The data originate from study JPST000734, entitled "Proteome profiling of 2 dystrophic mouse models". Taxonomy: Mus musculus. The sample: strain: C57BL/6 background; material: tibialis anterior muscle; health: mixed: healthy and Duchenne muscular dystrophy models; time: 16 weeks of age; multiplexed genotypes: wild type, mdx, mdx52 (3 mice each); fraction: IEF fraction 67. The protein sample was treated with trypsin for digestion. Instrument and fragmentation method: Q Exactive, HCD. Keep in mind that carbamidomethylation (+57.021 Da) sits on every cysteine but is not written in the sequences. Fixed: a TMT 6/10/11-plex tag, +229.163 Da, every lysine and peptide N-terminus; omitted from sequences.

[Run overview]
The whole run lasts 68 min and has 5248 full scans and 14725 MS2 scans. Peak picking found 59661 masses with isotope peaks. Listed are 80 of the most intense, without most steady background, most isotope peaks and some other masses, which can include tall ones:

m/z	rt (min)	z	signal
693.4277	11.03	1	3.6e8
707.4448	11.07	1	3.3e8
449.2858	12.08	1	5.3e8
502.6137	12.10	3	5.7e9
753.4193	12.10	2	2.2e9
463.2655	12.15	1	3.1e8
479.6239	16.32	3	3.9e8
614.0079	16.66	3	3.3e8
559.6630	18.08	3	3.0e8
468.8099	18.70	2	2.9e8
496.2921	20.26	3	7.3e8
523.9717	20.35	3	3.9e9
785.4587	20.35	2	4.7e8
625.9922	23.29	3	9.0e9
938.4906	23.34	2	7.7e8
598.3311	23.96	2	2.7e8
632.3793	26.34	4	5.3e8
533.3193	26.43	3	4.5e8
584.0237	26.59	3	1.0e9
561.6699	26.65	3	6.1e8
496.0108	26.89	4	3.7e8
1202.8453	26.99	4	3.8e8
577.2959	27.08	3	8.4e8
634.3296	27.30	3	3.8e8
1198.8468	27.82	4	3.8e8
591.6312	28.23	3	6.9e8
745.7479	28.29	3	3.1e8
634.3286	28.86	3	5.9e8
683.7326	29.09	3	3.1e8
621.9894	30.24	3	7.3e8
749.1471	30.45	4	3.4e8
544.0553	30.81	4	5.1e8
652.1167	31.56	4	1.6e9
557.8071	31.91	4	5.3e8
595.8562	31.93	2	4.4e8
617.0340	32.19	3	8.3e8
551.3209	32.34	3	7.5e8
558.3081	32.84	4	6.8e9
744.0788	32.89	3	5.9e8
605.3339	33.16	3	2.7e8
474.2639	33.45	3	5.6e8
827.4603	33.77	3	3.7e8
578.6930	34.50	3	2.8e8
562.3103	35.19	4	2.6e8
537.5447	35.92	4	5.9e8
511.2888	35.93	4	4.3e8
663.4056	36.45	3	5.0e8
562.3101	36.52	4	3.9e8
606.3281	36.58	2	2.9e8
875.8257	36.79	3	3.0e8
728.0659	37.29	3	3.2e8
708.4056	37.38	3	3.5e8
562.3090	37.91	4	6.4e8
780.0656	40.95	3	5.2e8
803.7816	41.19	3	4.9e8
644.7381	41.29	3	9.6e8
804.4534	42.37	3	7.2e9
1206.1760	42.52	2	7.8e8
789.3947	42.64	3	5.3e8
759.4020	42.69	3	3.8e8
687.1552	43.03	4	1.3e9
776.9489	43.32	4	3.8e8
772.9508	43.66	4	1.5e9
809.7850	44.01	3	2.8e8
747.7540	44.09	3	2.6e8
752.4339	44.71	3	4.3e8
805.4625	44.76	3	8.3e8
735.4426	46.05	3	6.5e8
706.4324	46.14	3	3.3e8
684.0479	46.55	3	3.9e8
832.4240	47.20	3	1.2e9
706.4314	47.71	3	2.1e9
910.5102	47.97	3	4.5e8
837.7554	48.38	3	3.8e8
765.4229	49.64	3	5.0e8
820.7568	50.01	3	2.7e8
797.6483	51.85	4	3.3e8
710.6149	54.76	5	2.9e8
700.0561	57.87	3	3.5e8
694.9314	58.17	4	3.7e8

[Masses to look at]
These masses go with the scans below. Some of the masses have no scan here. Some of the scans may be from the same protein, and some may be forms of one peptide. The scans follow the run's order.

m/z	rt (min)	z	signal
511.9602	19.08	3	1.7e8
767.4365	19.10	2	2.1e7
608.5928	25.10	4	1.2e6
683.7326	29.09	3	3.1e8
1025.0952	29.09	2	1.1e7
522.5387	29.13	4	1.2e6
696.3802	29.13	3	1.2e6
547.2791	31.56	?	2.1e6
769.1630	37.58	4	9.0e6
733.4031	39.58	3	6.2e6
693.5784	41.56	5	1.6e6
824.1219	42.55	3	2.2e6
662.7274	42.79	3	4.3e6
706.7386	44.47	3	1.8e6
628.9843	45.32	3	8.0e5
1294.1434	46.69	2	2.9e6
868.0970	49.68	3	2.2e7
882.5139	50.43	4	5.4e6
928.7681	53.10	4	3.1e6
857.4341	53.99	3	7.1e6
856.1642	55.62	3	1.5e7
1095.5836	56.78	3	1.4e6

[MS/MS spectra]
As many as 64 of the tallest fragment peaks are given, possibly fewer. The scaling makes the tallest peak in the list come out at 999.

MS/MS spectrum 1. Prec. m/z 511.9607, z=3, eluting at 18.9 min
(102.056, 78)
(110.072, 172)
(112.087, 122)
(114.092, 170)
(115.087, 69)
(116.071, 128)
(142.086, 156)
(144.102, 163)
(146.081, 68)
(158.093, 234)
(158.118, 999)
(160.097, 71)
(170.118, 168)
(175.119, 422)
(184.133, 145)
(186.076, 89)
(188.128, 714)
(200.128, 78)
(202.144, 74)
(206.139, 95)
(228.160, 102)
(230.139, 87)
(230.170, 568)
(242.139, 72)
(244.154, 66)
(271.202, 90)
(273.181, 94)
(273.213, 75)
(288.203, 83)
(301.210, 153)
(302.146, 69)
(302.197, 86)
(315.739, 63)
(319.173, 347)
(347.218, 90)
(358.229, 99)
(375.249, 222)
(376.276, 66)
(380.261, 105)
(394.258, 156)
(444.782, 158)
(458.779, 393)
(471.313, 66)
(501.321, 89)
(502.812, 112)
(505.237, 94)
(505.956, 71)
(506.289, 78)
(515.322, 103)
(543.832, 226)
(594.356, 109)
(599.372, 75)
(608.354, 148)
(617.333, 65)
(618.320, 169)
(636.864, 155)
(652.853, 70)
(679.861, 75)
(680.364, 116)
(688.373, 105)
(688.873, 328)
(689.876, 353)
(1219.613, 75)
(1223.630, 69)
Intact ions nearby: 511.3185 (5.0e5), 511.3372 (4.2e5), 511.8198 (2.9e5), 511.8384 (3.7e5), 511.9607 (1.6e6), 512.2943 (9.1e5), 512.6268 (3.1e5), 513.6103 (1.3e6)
Peptide matches:
  AKEELGEGSR (prob. 99%)
Ion assignments: imm. E (102.056); imm. R-NH3 (112.087); y1-NH3 (158.093); y1 (175.119); cleaved tag (230.170); a1 (273.213); b1 (301.210); y3-NH3 (302.146); y3 (319.173); b3(2+) (394.258); b4(2+) (458.779); y5 (505.237); precursor-H2O(3+) (505.956); precursor-NH3(3+) (506.289); b5(2+) (515.322); b6(2+) (543.832); b7(2+) (608.354); y9(2+) (617.333); y6 (618.320); b8(2+) (636.864)

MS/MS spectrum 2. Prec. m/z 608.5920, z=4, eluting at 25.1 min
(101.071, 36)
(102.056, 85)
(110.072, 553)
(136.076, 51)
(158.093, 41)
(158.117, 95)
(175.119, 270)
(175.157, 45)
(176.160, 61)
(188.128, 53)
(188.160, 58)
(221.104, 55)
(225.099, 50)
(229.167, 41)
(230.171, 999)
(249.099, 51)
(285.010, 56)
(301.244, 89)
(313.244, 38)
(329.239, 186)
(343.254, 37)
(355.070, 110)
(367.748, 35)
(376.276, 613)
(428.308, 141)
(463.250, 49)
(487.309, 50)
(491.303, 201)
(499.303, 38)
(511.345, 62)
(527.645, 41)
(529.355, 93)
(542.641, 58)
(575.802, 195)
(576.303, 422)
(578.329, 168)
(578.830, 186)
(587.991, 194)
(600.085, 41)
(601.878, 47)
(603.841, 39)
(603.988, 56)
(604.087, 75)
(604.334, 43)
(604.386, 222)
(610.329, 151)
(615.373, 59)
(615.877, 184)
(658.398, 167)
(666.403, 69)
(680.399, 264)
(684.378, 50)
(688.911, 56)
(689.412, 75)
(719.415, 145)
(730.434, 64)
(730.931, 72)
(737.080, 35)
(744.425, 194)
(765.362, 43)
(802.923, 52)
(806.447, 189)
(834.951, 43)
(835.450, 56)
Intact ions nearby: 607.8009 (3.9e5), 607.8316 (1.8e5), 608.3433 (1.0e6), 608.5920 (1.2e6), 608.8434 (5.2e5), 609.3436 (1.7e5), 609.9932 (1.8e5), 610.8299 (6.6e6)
Peptide matches:
  VVTESQKEQHSDLDK isolated at M+1 (prob. 99%)
Ion assignments: imm. Q (101.071); imm. E (102.056); imm. H (110.072); internal-HS (225.099); cleaved tag (230.171); a1 (301.244); b1 (329.239); y1 (376.276); b2 (428.308); y6-H2O(2+) (463.250); internal-KE (487.309); y2 (491.303); b3-H2O (511.345); b3 (529.355); precursor-H2O(4+) (603.841); precursor-NH3(4+) (604.087); precursor-NH3(4+) isotope (604.334); y3 (604.386); b7(2+) (615.877); b4 (658.398); b8(2+) (680.399); y4 (719.415); b9(2+) (744.425); y5 (806.447); y10-NH3(2+) (834.951); y10-NH3(2+) isotope (835.450)

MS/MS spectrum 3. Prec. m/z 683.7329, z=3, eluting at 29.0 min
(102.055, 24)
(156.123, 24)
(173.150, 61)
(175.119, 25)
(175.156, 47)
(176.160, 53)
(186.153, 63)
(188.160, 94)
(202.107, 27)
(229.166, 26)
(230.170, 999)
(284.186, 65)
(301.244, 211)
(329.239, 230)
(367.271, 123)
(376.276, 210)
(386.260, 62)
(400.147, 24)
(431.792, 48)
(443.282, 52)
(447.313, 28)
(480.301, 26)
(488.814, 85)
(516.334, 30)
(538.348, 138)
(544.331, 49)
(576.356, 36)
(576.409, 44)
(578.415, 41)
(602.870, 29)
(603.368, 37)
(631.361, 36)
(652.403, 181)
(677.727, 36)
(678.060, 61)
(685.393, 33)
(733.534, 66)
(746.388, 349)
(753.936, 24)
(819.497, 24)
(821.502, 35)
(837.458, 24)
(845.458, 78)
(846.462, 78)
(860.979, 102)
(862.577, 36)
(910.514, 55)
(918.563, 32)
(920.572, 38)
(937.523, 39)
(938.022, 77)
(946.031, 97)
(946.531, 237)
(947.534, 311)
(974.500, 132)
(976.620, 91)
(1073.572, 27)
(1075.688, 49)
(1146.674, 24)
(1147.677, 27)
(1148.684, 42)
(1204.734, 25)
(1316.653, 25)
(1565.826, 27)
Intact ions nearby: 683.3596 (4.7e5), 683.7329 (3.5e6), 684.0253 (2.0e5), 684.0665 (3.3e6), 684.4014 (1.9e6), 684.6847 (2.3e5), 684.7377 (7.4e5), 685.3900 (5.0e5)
Peptide matches:
  VGGTSDVEVNEKK (prob. 99%)
Ion assignments: imm. E (102.055); cleaved tag (230.170); a1 (301.244); b1 (329.239); y2(2+) (367.271); y1 (376.276); b2 (386.260); y3(2+) (431.792); b3 (443.282); y4-NH3(2+) (480.301); y4(2+) (488.814); a4 (516.334); y5(2+) (538.348); b4 (544.331); y6(2+) (602.870); a5 (603.368); b5 (631.361); y7(2+) (652.403); precursor-H2O(3+) (677.727); precursor-NH3(3+) (678.060); y2 (733.534); b6 (746.388); b12(2+) (837.458); b7 (845.458); b7 isotope (846.462); y12(2+) (860.979); y3 (862.577); b8 (974.500); y4 (976.620); b9 (1073.572); y5 (1075.688); y6 (1204.734); b11 (1316.653)

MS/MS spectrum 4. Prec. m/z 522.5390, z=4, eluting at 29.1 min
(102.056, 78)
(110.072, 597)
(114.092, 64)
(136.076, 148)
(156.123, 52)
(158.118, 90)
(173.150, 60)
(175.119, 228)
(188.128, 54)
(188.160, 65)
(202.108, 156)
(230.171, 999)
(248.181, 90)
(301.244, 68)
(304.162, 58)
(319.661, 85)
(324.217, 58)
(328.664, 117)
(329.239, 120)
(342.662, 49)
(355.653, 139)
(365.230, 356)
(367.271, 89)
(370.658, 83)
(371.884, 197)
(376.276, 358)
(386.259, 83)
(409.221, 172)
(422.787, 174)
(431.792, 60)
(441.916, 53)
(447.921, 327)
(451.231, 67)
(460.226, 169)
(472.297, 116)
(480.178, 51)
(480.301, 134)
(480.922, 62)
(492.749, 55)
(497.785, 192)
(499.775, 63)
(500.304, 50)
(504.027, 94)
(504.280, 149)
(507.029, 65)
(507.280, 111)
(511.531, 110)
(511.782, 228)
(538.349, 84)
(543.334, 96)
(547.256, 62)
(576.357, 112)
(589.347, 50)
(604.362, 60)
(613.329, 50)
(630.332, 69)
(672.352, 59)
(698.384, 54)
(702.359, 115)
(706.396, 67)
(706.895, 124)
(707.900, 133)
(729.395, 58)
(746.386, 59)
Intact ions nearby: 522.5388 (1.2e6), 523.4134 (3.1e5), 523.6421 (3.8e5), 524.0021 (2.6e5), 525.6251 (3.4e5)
Compared with scan 3, the neutral mass is about 37.95 Da heavier. Shared peaks include scan 3's b1, b2, b6, y1, y2(2+), y3(2+) and y5(2+).
Peptide matches:
  VGGTSDVEVNEKK with a calcium ion in place of two protons (+37.947 Da) (unlocalised) (prob. 90%)
Ion assignments: imm. E (102.056); cleaved tag (230.171); a1 (301.244); b1 (329.239); y2(2+) (367.271); y1 (376.276); b2 (386.259); y3-H2O(2+) (422.787); y3(2+) (431.792); y7(3+) (447.921); y4-NH3(2+) (480.301); y5(2+) (538.349); y6-NH3(2+) (613.329); b6 (746.386)

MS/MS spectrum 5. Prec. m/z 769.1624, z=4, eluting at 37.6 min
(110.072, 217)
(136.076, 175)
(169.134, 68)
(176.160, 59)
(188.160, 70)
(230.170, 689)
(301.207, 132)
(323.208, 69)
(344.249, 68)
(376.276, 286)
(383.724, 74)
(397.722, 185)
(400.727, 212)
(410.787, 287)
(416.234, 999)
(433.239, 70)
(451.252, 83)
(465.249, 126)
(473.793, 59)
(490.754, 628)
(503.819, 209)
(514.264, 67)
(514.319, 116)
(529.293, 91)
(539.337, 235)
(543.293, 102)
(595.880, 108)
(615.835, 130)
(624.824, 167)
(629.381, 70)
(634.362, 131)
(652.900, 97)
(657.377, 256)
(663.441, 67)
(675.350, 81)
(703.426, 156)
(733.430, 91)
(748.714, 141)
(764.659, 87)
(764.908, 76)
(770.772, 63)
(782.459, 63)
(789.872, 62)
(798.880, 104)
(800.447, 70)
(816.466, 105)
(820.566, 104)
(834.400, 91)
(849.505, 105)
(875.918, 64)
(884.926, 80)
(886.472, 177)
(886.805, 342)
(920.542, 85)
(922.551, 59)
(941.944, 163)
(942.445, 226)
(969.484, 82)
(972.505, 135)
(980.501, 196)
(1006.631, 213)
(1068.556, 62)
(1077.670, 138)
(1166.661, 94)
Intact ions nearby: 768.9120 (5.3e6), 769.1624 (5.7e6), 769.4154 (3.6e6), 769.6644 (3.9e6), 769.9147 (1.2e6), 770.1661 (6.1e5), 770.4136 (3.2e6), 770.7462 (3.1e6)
Peptide matches:
  ADLRDEGVYTCSATNLAGESKK isolated at M+1 (prob. 99%)
Ion assignments: imm. Y (136.076); cleaved tag (230.170); b1 (301.207); y1 (376.276); b5(2+) (400.727); y3(2+) (410.787); b2 (416.234); b6(2+) (465.249); y5(2+) (503.819); internal-LRDE (514.264); y6(2+) (539.337); b8(2+) (543.293); y7(2+) (595.880); b9(2+) (624.824); y8(2+) (652.900); b10(2+) (675.350); y9(2+) (703.426); precursor-NH3(4+) (764.659); precursor-NH3(4+) isotope (764.908); y11(2+) (782.459); b12-H2O(2+) (789.872); b12(2+) (798.880); b5 (800.447); y3 (820.566); b13(2+) (834.400); b14-H2O(2+) (875.918); b14(2+) (884.926); y20(3+) (886.472); y20(3+) isotope (886.805); b15(2+) (941.944); b15(2+) isotope (942.445); b7-NH3 (969.484); y5 (1006.631); b8-NH3 (1068.556); y6 (1077.670)

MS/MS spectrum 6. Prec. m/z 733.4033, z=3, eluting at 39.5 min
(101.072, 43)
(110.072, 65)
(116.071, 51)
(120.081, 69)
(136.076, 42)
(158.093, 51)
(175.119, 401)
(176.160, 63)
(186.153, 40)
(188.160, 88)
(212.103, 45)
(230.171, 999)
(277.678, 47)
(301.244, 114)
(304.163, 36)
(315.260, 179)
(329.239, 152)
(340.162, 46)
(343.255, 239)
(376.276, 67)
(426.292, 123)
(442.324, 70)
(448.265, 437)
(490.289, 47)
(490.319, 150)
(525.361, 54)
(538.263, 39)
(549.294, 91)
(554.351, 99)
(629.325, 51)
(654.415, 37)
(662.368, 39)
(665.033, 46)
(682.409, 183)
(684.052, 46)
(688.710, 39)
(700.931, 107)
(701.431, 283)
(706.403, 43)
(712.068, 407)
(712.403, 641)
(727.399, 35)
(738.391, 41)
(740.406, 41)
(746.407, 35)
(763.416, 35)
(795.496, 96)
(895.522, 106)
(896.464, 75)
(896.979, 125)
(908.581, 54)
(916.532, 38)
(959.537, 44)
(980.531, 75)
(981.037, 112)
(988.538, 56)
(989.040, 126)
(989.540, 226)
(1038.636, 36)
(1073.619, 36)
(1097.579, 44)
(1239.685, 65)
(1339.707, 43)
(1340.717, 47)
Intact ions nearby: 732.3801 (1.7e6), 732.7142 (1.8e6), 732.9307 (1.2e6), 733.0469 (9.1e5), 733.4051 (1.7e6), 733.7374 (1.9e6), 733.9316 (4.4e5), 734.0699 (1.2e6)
Peptide matches:
  LM(+15.99)QQLLESDKYAER (prob. 99%)
Ion assignments: imm. Q (101.072); imm. Y (136.076); y1-NH3 (158.093); y1 (175.119); cleaved tag (230.171); y2 (304.163); a1 (315.260); b1 (343.255); b2-CH4SO (426.292); y5(2+) (448.265); b2 (490.289); y4 (538.263); y7(2+) (549.294); b3-CH4SO (554.351); b4-CH4SO (682.409); precursor-CH4SO(3+) (712.068); precursor-CH4SO(3+) isotope (712.403); precursor-H2O(3+) (727.399); b4 (746.407); b5-CH4SO (795.496); y5 (895.522); b6-CH4SO (908.581); y7 (1097.579); b9-CH4SO (1239.685); y9 (1339.707); y9 isotope (1340.717)

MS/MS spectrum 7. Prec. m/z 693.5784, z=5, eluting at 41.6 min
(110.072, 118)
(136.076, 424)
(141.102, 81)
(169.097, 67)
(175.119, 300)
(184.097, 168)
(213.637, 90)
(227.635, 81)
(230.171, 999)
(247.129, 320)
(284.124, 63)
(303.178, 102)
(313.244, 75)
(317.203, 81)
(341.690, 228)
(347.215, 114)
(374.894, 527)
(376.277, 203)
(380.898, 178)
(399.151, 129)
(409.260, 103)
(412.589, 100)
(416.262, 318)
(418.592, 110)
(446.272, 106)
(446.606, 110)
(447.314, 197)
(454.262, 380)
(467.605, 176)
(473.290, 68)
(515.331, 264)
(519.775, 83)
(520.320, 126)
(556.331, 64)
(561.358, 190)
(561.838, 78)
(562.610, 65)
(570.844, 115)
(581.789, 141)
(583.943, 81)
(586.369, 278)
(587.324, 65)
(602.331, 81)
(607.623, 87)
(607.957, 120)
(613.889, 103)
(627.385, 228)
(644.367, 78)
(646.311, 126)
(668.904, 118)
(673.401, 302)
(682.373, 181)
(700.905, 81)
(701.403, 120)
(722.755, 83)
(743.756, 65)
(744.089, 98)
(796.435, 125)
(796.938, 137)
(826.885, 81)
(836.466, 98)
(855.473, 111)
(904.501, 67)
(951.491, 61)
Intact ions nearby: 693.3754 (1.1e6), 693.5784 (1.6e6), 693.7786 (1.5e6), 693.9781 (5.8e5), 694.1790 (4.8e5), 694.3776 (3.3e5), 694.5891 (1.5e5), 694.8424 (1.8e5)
Peptide matches:
  SHIDKTLM(+15.99)LNEDKPADDYSAVLQR isolated at M+1 (prob. 98%)
Ion assignments: imm. H (110.072); imm. Y (136.076); internal-PA-CO (141.102); internal-PA (169.097); y1 (175.119); b2(2+) (227.635); cleaved tag (230.171); internal-PAD (284.124); y2 (303.178); b1 (317.203); b4(2+) (341.690); b5(3+) (347.215); b6(3+) (380.898); internal-PADD (399.151); y3 (416.262); b7(3+) (418.592); b2 (454.262); b8(3+) (467.605); internal-DK (473.290); y4 (515.331); b5(2+) (520.320); b6-H2O(2+) (561.838); b6(2+) (570.844); y5 (586.369); internal-EDK (602.331); b7(2+) (627.385); y6 (673.401); b4 (682.373); b8(2+) (700.905); b8(2+) isotope (701.403); b13(3+) (743.756); b13(3+) isotope (744.089); y12(2+) (796.435); y12(2+) isotope (796.938); y7 (836.466); y8 (951.491)

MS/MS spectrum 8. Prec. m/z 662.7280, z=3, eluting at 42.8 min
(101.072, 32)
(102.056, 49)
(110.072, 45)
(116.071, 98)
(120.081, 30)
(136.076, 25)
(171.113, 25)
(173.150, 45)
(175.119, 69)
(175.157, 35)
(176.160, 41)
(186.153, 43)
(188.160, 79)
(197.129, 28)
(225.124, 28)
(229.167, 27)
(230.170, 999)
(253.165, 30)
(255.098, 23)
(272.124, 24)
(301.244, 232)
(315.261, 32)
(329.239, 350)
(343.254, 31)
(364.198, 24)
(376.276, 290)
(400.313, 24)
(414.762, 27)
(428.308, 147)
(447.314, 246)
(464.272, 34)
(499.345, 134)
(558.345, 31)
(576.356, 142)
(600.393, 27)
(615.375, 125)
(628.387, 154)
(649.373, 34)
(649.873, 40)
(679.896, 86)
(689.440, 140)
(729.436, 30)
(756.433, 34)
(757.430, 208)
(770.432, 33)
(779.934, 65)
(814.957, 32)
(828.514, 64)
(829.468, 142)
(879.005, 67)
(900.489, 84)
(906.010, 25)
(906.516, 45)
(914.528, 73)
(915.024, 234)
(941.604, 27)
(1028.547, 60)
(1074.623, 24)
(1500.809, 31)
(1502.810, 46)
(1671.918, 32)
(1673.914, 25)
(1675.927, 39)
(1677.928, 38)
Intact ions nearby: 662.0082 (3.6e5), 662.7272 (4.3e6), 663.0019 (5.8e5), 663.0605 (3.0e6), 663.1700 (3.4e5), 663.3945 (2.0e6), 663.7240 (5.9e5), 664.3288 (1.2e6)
Peptide matches:
  VVAEEE(+14.02)QLRLEAK (prob. 90%)
Ion assignments: imm. Q (101.072); imm. E (102.056); internal-VA (171.113); cleaved tag (230.170); internal-E(+14.02)Q (272.124); a1 (301.244); b1 (329.239); y1 (376.276); a2 (400.313); y5-NH3(2+) (414.762); b2 (428.308); y2 (447.314); b3 (499.345); y3-H2O (558.345); y3 (576.356); a4 (600.393); y8(2+) (615.375); b4 (628.387); b9(2+) (649.373); b9(2+) isotope (649.873); y9(2+) (679.896); y4 (689.440); a5 (729.436); b5 (757.430); b11(2+) (770.432); y11(2+) (779.934); y5-NH3 (828.514); y12(2+) (829.468); b6 (900.489); y6-NH3 (941.604); b7 (1028.547)

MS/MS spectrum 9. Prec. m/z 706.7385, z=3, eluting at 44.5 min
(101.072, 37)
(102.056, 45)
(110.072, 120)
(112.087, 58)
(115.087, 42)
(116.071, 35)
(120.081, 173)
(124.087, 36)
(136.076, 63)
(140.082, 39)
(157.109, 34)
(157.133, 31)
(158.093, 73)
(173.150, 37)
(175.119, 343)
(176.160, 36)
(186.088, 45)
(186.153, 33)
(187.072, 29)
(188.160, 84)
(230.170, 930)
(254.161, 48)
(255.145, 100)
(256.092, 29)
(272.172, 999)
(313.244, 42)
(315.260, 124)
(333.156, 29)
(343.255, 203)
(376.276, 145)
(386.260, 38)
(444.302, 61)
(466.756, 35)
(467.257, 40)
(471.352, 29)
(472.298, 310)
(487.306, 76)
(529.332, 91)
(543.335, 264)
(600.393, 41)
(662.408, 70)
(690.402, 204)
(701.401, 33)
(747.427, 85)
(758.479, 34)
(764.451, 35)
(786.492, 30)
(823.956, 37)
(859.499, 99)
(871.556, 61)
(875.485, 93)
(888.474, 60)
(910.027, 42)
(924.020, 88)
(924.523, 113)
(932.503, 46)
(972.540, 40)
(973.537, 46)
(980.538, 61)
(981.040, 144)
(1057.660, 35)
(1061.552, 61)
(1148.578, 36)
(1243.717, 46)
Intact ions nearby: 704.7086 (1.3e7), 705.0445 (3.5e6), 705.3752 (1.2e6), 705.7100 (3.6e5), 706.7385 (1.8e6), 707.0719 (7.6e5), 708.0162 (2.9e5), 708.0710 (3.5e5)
Peptide matches:
  LEAFGQGESVLKEPR (prob. 99%)
Ion assignments: imm. Q (101.072); imm. E (102.056); imm. R-NH3 (112.087); imm. F (120.081); y1-H2O (157.109); y1-NH3 (158.093); y1 (175.119); internal-GQ (186.088); internal-GE (187.072); cleaved tag (230.170); y2-H2O (254.161); y2-NH3 (255.145); y2 (272.172); a1 (315.260); internal-FGQ (333.156); b1 (343.255); a2 (444.302); internal-LK (471.352); b2 (472.298); internal-KE (487.306); y7(2+) (529.332); b3 (543.335); internal-LKE (600.393); a4 (662.408); b4 (690.402); b5 (747.427); y4 (758.479); y13(2+) (823.956); b12(2+) (859.499); y5 (871.556); b6 (875.485); y14(2+) (888.474); b13(2+) (924.020); b13(2+) isotope (924.523); b7 (932.503); b14(2+) (972.540); y7 (1057.660); b8 (1061.552); b9 (1148.578); y9 (1243.717)

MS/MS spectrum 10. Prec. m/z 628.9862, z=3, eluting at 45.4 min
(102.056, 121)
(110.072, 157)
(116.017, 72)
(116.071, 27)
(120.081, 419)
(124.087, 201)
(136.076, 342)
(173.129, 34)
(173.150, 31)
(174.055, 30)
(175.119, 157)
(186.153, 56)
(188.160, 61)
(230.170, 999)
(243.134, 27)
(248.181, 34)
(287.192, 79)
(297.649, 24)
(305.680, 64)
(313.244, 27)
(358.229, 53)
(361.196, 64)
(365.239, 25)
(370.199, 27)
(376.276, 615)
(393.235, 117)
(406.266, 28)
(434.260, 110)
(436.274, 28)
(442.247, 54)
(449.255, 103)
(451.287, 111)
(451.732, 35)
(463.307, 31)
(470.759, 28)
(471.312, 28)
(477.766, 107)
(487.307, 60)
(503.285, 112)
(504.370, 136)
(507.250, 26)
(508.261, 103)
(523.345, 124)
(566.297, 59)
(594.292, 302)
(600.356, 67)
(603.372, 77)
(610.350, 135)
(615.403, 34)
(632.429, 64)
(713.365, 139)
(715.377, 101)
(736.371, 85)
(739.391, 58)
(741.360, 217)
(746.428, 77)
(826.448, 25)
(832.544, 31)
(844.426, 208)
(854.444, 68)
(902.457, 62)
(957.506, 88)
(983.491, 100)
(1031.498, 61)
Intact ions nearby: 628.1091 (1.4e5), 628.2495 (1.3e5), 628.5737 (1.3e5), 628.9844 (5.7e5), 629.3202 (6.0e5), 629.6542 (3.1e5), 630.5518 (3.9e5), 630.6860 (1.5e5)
Peptide matches:
  GFCFLEYED(-18.01)HK (prob. 90%)
Ion assignments: imm. E (102.056); imm. H (110.072); imm. F (120.081); imm. Y (136.076); cleaved tag (230.170); internal-LE (243.134); b1 (287.192); y3(2+) (305.680); y4-H2O(2+) (361.196); y4(2+) (370.199); y1 (376.276); a2 (406.266); b2 (434.260); y5(2+) (451.732); y6-H2O(2+) (507.250); a3 (566.297); b3 (594.292); y3 (610.350); a4 (713.365); y4 (739.391); b4 (741.360); a5 (826.448); b5 (854.444); y5 (902.457); b6 (983.491); y6 (1031.498)

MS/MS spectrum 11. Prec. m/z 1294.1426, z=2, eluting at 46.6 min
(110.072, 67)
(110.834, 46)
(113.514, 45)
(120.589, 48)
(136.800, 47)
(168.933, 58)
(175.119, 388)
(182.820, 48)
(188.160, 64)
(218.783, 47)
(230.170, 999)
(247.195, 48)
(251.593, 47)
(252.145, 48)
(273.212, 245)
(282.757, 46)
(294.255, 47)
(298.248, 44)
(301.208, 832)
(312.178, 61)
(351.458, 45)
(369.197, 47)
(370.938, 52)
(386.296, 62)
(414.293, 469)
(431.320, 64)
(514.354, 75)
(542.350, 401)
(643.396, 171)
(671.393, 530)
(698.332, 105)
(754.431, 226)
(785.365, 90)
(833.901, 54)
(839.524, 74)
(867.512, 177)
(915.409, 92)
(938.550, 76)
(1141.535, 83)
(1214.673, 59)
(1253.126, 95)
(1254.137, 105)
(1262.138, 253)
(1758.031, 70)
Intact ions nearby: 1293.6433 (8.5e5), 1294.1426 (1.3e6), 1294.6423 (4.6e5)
Peptide matches:
  ALQEM(+15.99)LANTVEAGVESSQGGGHR isolated at M+1 (prob. 85%)
Ion assignments: imm. H (110.072); y1 (175.119); cleaved tag (230.170); a1 (273.212); b1 (301.208); y2 (312.178); y3 (369.197); a2 (386.296); b2 (414.293); a3 (514.354); b3 (542.350); a4 (643.396); b4 (671.393); y7 (698.332); b5-CH4SO (754.431); y8 (785.365); b6-CH4SO (867.512); b7-CH4SO (938.550); y12 (1141.535)

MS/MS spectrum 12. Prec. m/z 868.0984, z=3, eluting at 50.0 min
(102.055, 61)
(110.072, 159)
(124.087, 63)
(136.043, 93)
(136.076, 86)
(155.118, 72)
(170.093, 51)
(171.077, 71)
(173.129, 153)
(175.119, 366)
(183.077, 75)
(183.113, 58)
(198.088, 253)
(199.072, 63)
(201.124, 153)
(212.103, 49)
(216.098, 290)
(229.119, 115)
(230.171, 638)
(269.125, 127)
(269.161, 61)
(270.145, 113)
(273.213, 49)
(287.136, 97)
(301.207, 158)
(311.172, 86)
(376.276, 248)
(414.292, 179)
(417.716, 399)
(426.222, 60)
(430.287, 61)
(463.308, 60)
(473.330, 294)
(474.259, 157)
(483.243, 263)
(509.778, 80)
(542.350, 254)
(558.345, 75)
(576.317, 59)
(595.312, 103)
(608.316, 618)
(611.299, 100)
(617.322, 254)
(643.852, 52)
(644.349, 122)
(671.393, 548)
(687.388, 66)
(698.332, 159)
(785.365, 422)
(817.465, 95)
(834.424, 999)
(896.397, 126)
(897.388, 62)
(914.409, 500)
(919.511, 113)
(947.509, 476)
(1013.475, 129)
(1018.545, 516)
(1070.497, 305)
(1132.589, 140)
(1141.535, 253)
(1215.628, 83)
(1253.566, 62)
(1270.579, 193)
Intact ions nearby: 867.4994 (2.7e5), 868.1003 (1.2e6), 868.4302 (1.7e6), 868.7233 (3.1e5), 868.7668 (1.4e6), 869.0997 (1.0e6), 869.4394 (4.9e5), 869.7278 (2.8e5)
Peptide matches:
  ALQEM(+31.99)LANTVEAGVESSQGGGHR (prob. 90%)
Ion assignments: imm. E (102.055); imm. H (110.072); internal-TV-CO (173.129); y1 (175.119); internal-TV-H2O (183.113); internal-NT-H2O (198.088); internal-TV (201.124); internal-NT (216.098); internal-VE (229.119); cleaved tag (230.171); internal-ANT-H2O (269.125); a1 (273.213); internal-ANT (287.136); b1 (301.207); b2 (414.292); y4 (426.222); y5 (483.243); b3 (542.350); y6 (611.299); b4 (671.393); y7 (698.332); y8 (785.365); b5 (834.424); y9-H2O (896.397); y9-NH3 (897.388); y9 (914.409); a6 (919.511); b6 (947.509); y10 (1013.475); b7 (1018.545); y11 (1070.497); b8 (1132.589); y12 (1141.535); b9-H2O (1215.628); y13 (1270.579)

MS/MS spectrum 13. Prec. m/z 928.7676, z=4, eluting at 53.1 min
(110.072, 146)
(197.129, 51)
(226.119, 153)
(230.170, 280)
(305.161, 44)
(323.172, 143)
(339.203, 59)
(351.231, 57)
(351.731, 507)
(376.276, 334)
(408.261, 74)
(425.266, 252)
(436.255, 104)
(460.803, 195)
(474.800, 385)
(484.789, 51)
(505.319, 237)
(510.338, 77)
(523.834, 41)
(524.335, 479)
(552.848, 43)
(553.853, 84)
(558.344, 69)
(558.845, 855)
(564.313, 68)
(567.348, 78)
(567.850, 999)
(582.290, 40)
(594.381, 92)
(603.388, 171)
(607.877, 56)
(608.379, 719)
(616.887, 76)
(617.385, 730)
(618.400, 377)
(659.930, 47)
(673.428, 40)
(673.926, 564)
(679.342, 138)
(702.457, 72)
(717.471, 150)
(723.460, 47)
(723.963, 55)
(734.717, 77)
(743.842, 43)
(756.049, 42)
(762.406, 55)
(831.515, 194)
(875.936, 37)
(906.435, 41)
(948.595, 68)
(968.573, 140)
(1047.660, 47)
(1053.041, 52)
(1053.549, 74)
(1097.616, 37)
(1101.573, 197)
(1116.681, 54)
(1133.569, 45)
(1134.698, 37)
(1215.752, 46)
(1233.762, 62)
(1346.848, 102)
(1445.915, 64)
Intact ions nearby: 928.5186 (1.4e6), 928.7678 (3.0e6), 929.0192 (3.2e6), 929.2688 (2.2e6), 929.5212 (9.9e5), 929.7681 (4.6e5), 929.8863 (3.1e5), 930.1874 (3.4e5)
Peptide matches:
  KDFVVSVLVPPQIQDSGM(+15.99)AQEHNVLEK isolated at M+1 (prob. 75%)
  KDFVVSVLVP(+15.99)PQIQDSGMAQEHNVLEK isolated at M+1 (prob. 10%)
  KDFVVSVLVPP(+15.99)QIQDSGMAQEHNVLEK isolated at M+1 (prob. 10%)
The doubt is over which residue is modified.
Ion assignments (best match): imm. H (110.072); internal-VP (197.129); internal-PQ (226.119); cleaved tag (230.170); internal-PPQ (323.172); internal-PQI (339.203); b2(2+) (351.731); y1 (376.276); b3(2+) (425.266); internal-PPQI (436.255); b4(2+) (474.800); y6(2+) (484.789); y2 (505.319); b5(2+) (524.335); b6-H2O(2+) (558.845); internal-PPQIQ (564.313); b6(2+) (567.850); internal-PQIQD (582.290); b7-H2O(2+) (608.379); b7(2+) (617.385); y3 (618.400); b8(2+) (673.926); internal-PPQIQD (679.342); b2 (702.457); y4 (717.471); b9(2+) (723.460); b9(2+) isotope (723.963); y18(3+) (756.049); y5 (831.515); b4 (948.595); y6 (968.573); b5 (1047.660); y7 (1097.616); y18-CH4SO(2+) (1101.573); b6-H2O (1116.681); y18(2+) (1133.569); b6 (1134.698); b7-H2O (1215.752); b7 (1233.762); b8 (1346.848); b9 (1445.915)

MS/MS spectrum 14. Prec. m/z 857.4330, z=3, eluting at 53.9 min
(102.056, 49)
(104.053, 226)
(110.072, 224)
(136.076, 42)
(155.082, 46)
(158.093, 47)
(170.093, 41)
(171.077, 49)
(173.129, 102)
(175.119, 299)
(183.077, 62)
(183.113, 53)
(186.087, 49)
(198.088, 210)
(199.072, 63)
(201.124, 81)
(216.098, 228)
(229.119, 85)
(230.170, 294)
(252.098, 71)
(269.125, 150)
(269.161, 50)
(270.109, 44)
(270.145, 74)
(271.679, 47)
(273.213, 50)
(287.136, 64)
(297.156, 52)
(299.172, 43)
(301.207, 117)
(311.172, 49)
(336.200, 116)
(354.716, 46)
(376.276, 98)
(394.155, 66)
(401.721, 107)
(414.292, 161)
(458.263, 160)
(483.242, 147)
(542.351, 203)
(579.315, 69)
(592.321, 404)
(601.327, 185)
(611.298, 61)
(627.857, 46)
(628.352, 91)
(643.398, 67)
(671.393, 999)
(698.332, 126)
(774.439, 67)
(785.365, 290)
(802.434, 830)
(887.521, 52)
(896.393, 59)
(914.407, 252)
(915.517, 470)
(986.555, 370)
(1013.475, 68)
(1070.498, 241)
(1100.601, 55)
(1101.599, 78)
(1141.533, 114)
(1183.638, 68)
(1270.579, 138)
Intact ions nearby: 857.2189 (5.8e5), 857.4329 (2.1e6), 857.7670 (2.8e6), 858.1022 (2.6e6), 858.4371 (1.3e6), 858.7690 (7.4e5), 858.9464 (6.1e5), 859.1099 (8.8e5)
Against scan 12, this peptide measures about 32.00 Da lighter. Shared peaks include scan 12's y6, y7, y8, y9, y10, y11, y12 and y13. Shifted by that mass: that scan's b5 to 802.434, b6 to 915.517, b7 to 986.555, b8 to 1100.601.
Peptide matches:
  ALQEMLANTVEAGVESSQGGGHR (prob. 99%)
Ion assignments: imm. E (102.056); imm. M (104.053); imm. H (110.072); y1-NH3 (158.093); internal-TV-CO (173.129); y1 (175.119); internal-TV-H2O (183.113); internal-AN (186.087); internal-NT-H2O (198.088); internal-TV (201.124); internal-NT (216.098); internal-VE (229.119); cleaved tag (230.170); internal-ANT-H2O (269.125); a1 (273.213); internal-ANT (287.136); internal-LAN (299.172); b1 (301.207); b2 (414.292); y5 (483.242); b3 (542.351); y6 (611.298); a4 (643.398); b4 (671.393); y7 (698.332); a5 (774.439); y8 (785.365); b5 (802.434); a6 (887.521); y9-H2O (896.393); y9 (914.407); b6 (915.517); b7 (986.555); y10 (1013.475); y11 (1070.498); b8 (1100.601); y12 (1141.533); b9-H2O (1183.638); y13 (1270.579)

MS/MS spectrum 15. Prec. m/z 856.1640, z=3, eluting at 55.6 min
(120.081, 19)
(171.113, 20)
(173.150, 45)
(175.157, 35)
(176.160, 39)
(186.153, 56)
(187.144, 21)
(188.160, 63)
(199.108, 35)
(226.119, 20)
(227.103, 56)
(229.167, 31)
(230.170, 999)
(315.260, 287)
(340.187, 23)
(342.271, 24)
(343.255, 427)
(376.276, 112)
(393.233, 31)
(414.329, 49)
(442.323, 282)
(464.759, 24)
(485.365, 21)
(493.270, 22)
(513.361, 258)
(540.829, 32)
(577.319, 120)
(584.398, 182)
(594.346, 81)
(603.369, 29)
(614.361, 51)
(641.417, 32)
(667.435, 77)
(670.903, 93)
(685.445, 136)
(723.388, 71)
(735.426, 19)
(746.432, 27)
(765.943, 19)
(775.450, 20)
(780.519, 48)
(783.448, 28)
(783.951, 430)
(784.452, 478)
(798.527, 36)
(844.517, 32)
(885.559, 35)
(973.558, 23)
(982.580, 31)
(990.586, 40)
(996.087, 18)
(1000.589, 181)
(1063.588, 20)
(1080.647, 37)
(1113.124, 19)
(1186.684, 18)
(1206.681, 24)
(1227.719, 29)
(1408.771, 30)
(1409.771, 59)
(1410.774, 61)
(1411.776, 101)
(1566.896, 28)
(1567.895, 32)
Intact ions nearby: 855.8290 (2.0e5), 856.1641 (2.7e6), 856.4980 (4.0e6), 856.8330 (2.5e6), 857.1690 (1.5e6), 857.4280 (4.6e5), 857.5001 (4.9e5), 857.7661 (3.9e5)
Peptide matches:
  IVAATLSDPELFKEW(+31.99)K (prob. 90%)
Ion assignments: imm. F (120.081); internal-VA (171.113); internal-PE-CO (199.108); internal-PE (227.103); cleaved tag (230.170); a1 (315.260); internal-PEL (340.187); b1 (343.255); y1 (376.276); a2 (414.329); b2 (442.323); a3 (485.365); b3 (513.361); y4(2+) (540.829); y2-NH3 (577.319); b4 (584.398); y2 (594.346); y5(2+) (614.361); b5-H2O (667.435); y6(2+) (670.903); b5 (685.445); y3 (723.388); y7(2+) (735.426); b6-H2O (780.519); y8(2+) (783.951); y8(2+) isotope (784.452); b6 (798.527); internal-PELFK (844.517); b7 (885.559); internal-PELFKE (973.558); b8-H2O (982.580); b8 (1000.589); y4 (1080.647); y5 (1227.719); y8 (1566.896); y8 isotope (1567.895)

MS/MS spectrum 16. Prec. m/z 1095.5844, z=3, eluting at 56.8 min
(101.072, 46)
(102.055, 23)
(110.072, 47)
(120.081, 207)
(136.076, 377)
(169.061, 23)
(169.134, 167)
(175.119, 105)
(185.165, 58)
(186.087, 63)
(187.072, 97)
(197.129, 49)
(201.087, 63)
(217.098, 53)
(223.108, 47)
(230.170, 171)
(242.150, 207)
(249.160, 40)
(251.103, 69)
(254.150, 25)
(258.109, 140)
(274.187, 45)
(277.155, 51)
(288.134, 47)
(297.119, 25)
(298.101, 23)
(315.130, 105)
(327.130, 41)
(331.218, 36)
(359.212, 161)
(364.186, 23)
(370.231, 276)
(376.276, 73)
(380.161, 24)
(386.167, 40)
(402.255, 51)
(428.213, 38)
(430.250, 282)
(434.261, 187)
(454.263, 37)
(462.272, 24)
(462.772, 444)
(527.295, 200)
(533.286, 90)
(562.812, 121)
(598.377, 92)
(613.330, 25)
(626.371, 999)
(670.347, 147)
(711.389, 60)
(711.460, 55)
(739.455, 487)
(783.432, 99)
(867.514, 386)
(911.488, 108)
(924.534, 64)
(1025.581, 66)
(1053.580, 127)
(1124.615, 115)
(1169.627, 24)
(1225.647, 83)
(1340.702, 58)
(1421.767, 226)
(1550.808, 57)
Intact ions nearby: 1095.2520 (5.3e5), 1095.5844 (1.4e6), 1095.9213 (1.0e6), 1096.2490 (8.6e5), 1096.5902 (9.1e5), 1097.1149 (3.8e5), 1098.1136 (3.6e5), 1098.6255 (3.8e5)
Peptide matches:
  EAPVLQGEAFSYLVEPVGGSIQLHCVVR isolated at M+1 (prob. 99%)
Ion assignments: imm. Q (101.072); imm. E (102.055); imm. H (110.072); imm. F (120.081); imm. Y (136.076); internal-GE-H2O (169.061); internal-PV-CO (169.134); y1 (175.119); internal-QG (186.087); internal-GE (187.072); internal-PV (197.129); internal-EA (201.087); internal-SY-CO (223.108); cleaved tag (230.170); internal-LQ (242.150); internal-YL-CO (249.160); internal-SY (251.103); internal-PVG (254.150); internal-GEA (258.109); y2 (274.187); internal-YL (277.155); internal-QGE-H2O (297.119); internal-QGE (315.130); a1 (331.218); b1 (359.212); internal-SYL (364.186); internal-QGEA (386.167); a2 (402.255); internal-LQGE (428.213); b2 (430.250); y4 (533.286); a4 (598.377); y11(2+) (613.330); b4 (626.371); y5 (670.347); y13(2+) (711.389); a5 (711.460); b5 (739.455); y6 (783.432); b6 (867.514); y7 (911.488); b7 (924.534); a8 (1025.581); b8 (1053.580); b9 (1124.615); y11 (1225.647); b11-H2O (1340.702); y13 (1421.767); y14 (1550.808)

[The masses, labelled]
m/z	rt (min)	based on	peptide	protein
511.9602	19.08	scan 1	AKEELGEGSR	Tmem38a
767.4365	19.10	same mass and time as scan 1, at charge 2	AKEELGEGSR	Tmem38a
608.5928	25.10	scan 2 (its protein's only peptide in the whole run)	VVTESQKEQHSDLDK isolated at M+1	Prph (rests on one peptide)
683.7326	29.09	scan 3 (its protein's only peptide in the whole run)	VGGTSDVEVNEKK	Hspd1 (rests on one peptide)
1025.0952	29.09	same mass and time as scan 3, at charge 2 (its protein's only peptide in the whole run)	VGGTSDVEVNEKK	Hspd1 (rests on one peptide)
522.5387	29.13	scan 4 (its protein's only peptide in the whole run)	VGGTSDVEVNEKK and a calcium ion in place of two protons (+37.947 Da), position not fixed by the fragments	Hspd1 (rests on one peptide)
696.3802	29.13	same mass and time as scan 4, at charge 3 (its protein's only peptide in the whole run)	VGGTSDVEVNEKK plus a calcium ion in place of two protons (+37.947 Da), site not determined	Hspd1 (rests on one peptide)
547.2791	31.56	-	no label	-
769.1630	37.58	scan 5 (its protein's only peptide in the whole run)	ADLRDEGVYTCSATNLAGESKK isolated at M+1	Hmcn2 (rests on one peptide)
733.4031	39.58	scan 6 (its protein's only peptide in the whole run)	LM(+15.99)QQLLESDKYAER	Gcn1 (rests on one peptide)
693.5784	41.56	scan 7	SHIDKTLM(+15.99)LNEDKPADDYSAVLQR isolated at M+1	Srl (or a close relative)
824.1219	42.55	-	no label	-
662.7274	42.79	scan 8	VVAEEE(+14.02)QLRLEAK	Ryr1
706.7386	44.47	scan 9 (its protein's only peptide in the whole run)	LEAFGQGESVLKEPR	Msto1 (rests on one peptide)
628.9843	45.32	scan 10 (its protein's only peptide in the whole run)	GFCFLEYED(-18.01)HK	Hnrnpr (rests on one peptide)
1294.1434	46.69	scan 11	ALQEM(+15.99)LANTVEAGVESSQGGGHR isolated at M+1	Ryr1
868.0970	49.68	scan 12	ALQEM(+31.99)LANTVEAGVESSQGGGHR	Ryr1
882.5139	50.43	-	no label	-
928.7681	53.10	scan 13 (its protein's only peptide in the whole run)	KDFVVSVLVPPQIQDSGM(+15.99)AQEHNVLEK isolated at M+1 (site uncertain)	Hmcn2 (rests on one peptide)
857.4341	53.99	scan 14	ALQEMLANTVEAGVESSQGGGHR	Ryr1
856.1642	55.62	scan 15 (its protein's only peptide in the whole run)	IVAATLSDPELFKEW(+31.99)K	Got1 (rests on one peptide)
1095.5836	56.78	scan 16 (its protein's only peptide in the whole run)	EAPVLQGEAFSYLVEPVGGSIQLHCVVR isolated at M+1	Hmcn2 (rests on one peptide)

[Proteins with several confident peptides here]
- Scans 5, 13 and 16: 3 peptides of Hemicentin-2 (Hmcn2, A2AJ76). These scans cover residues 1889-1910, 3240-3266 and 4250-4277 of its 5100 residues.
- Scans 8, 11, 12 and 14: 2 peptides of Ryanodine receptor 1 (Ryr1, E9PZQ0). These scans cover residues 78-100 and 3373-3385 of its 5035 residues.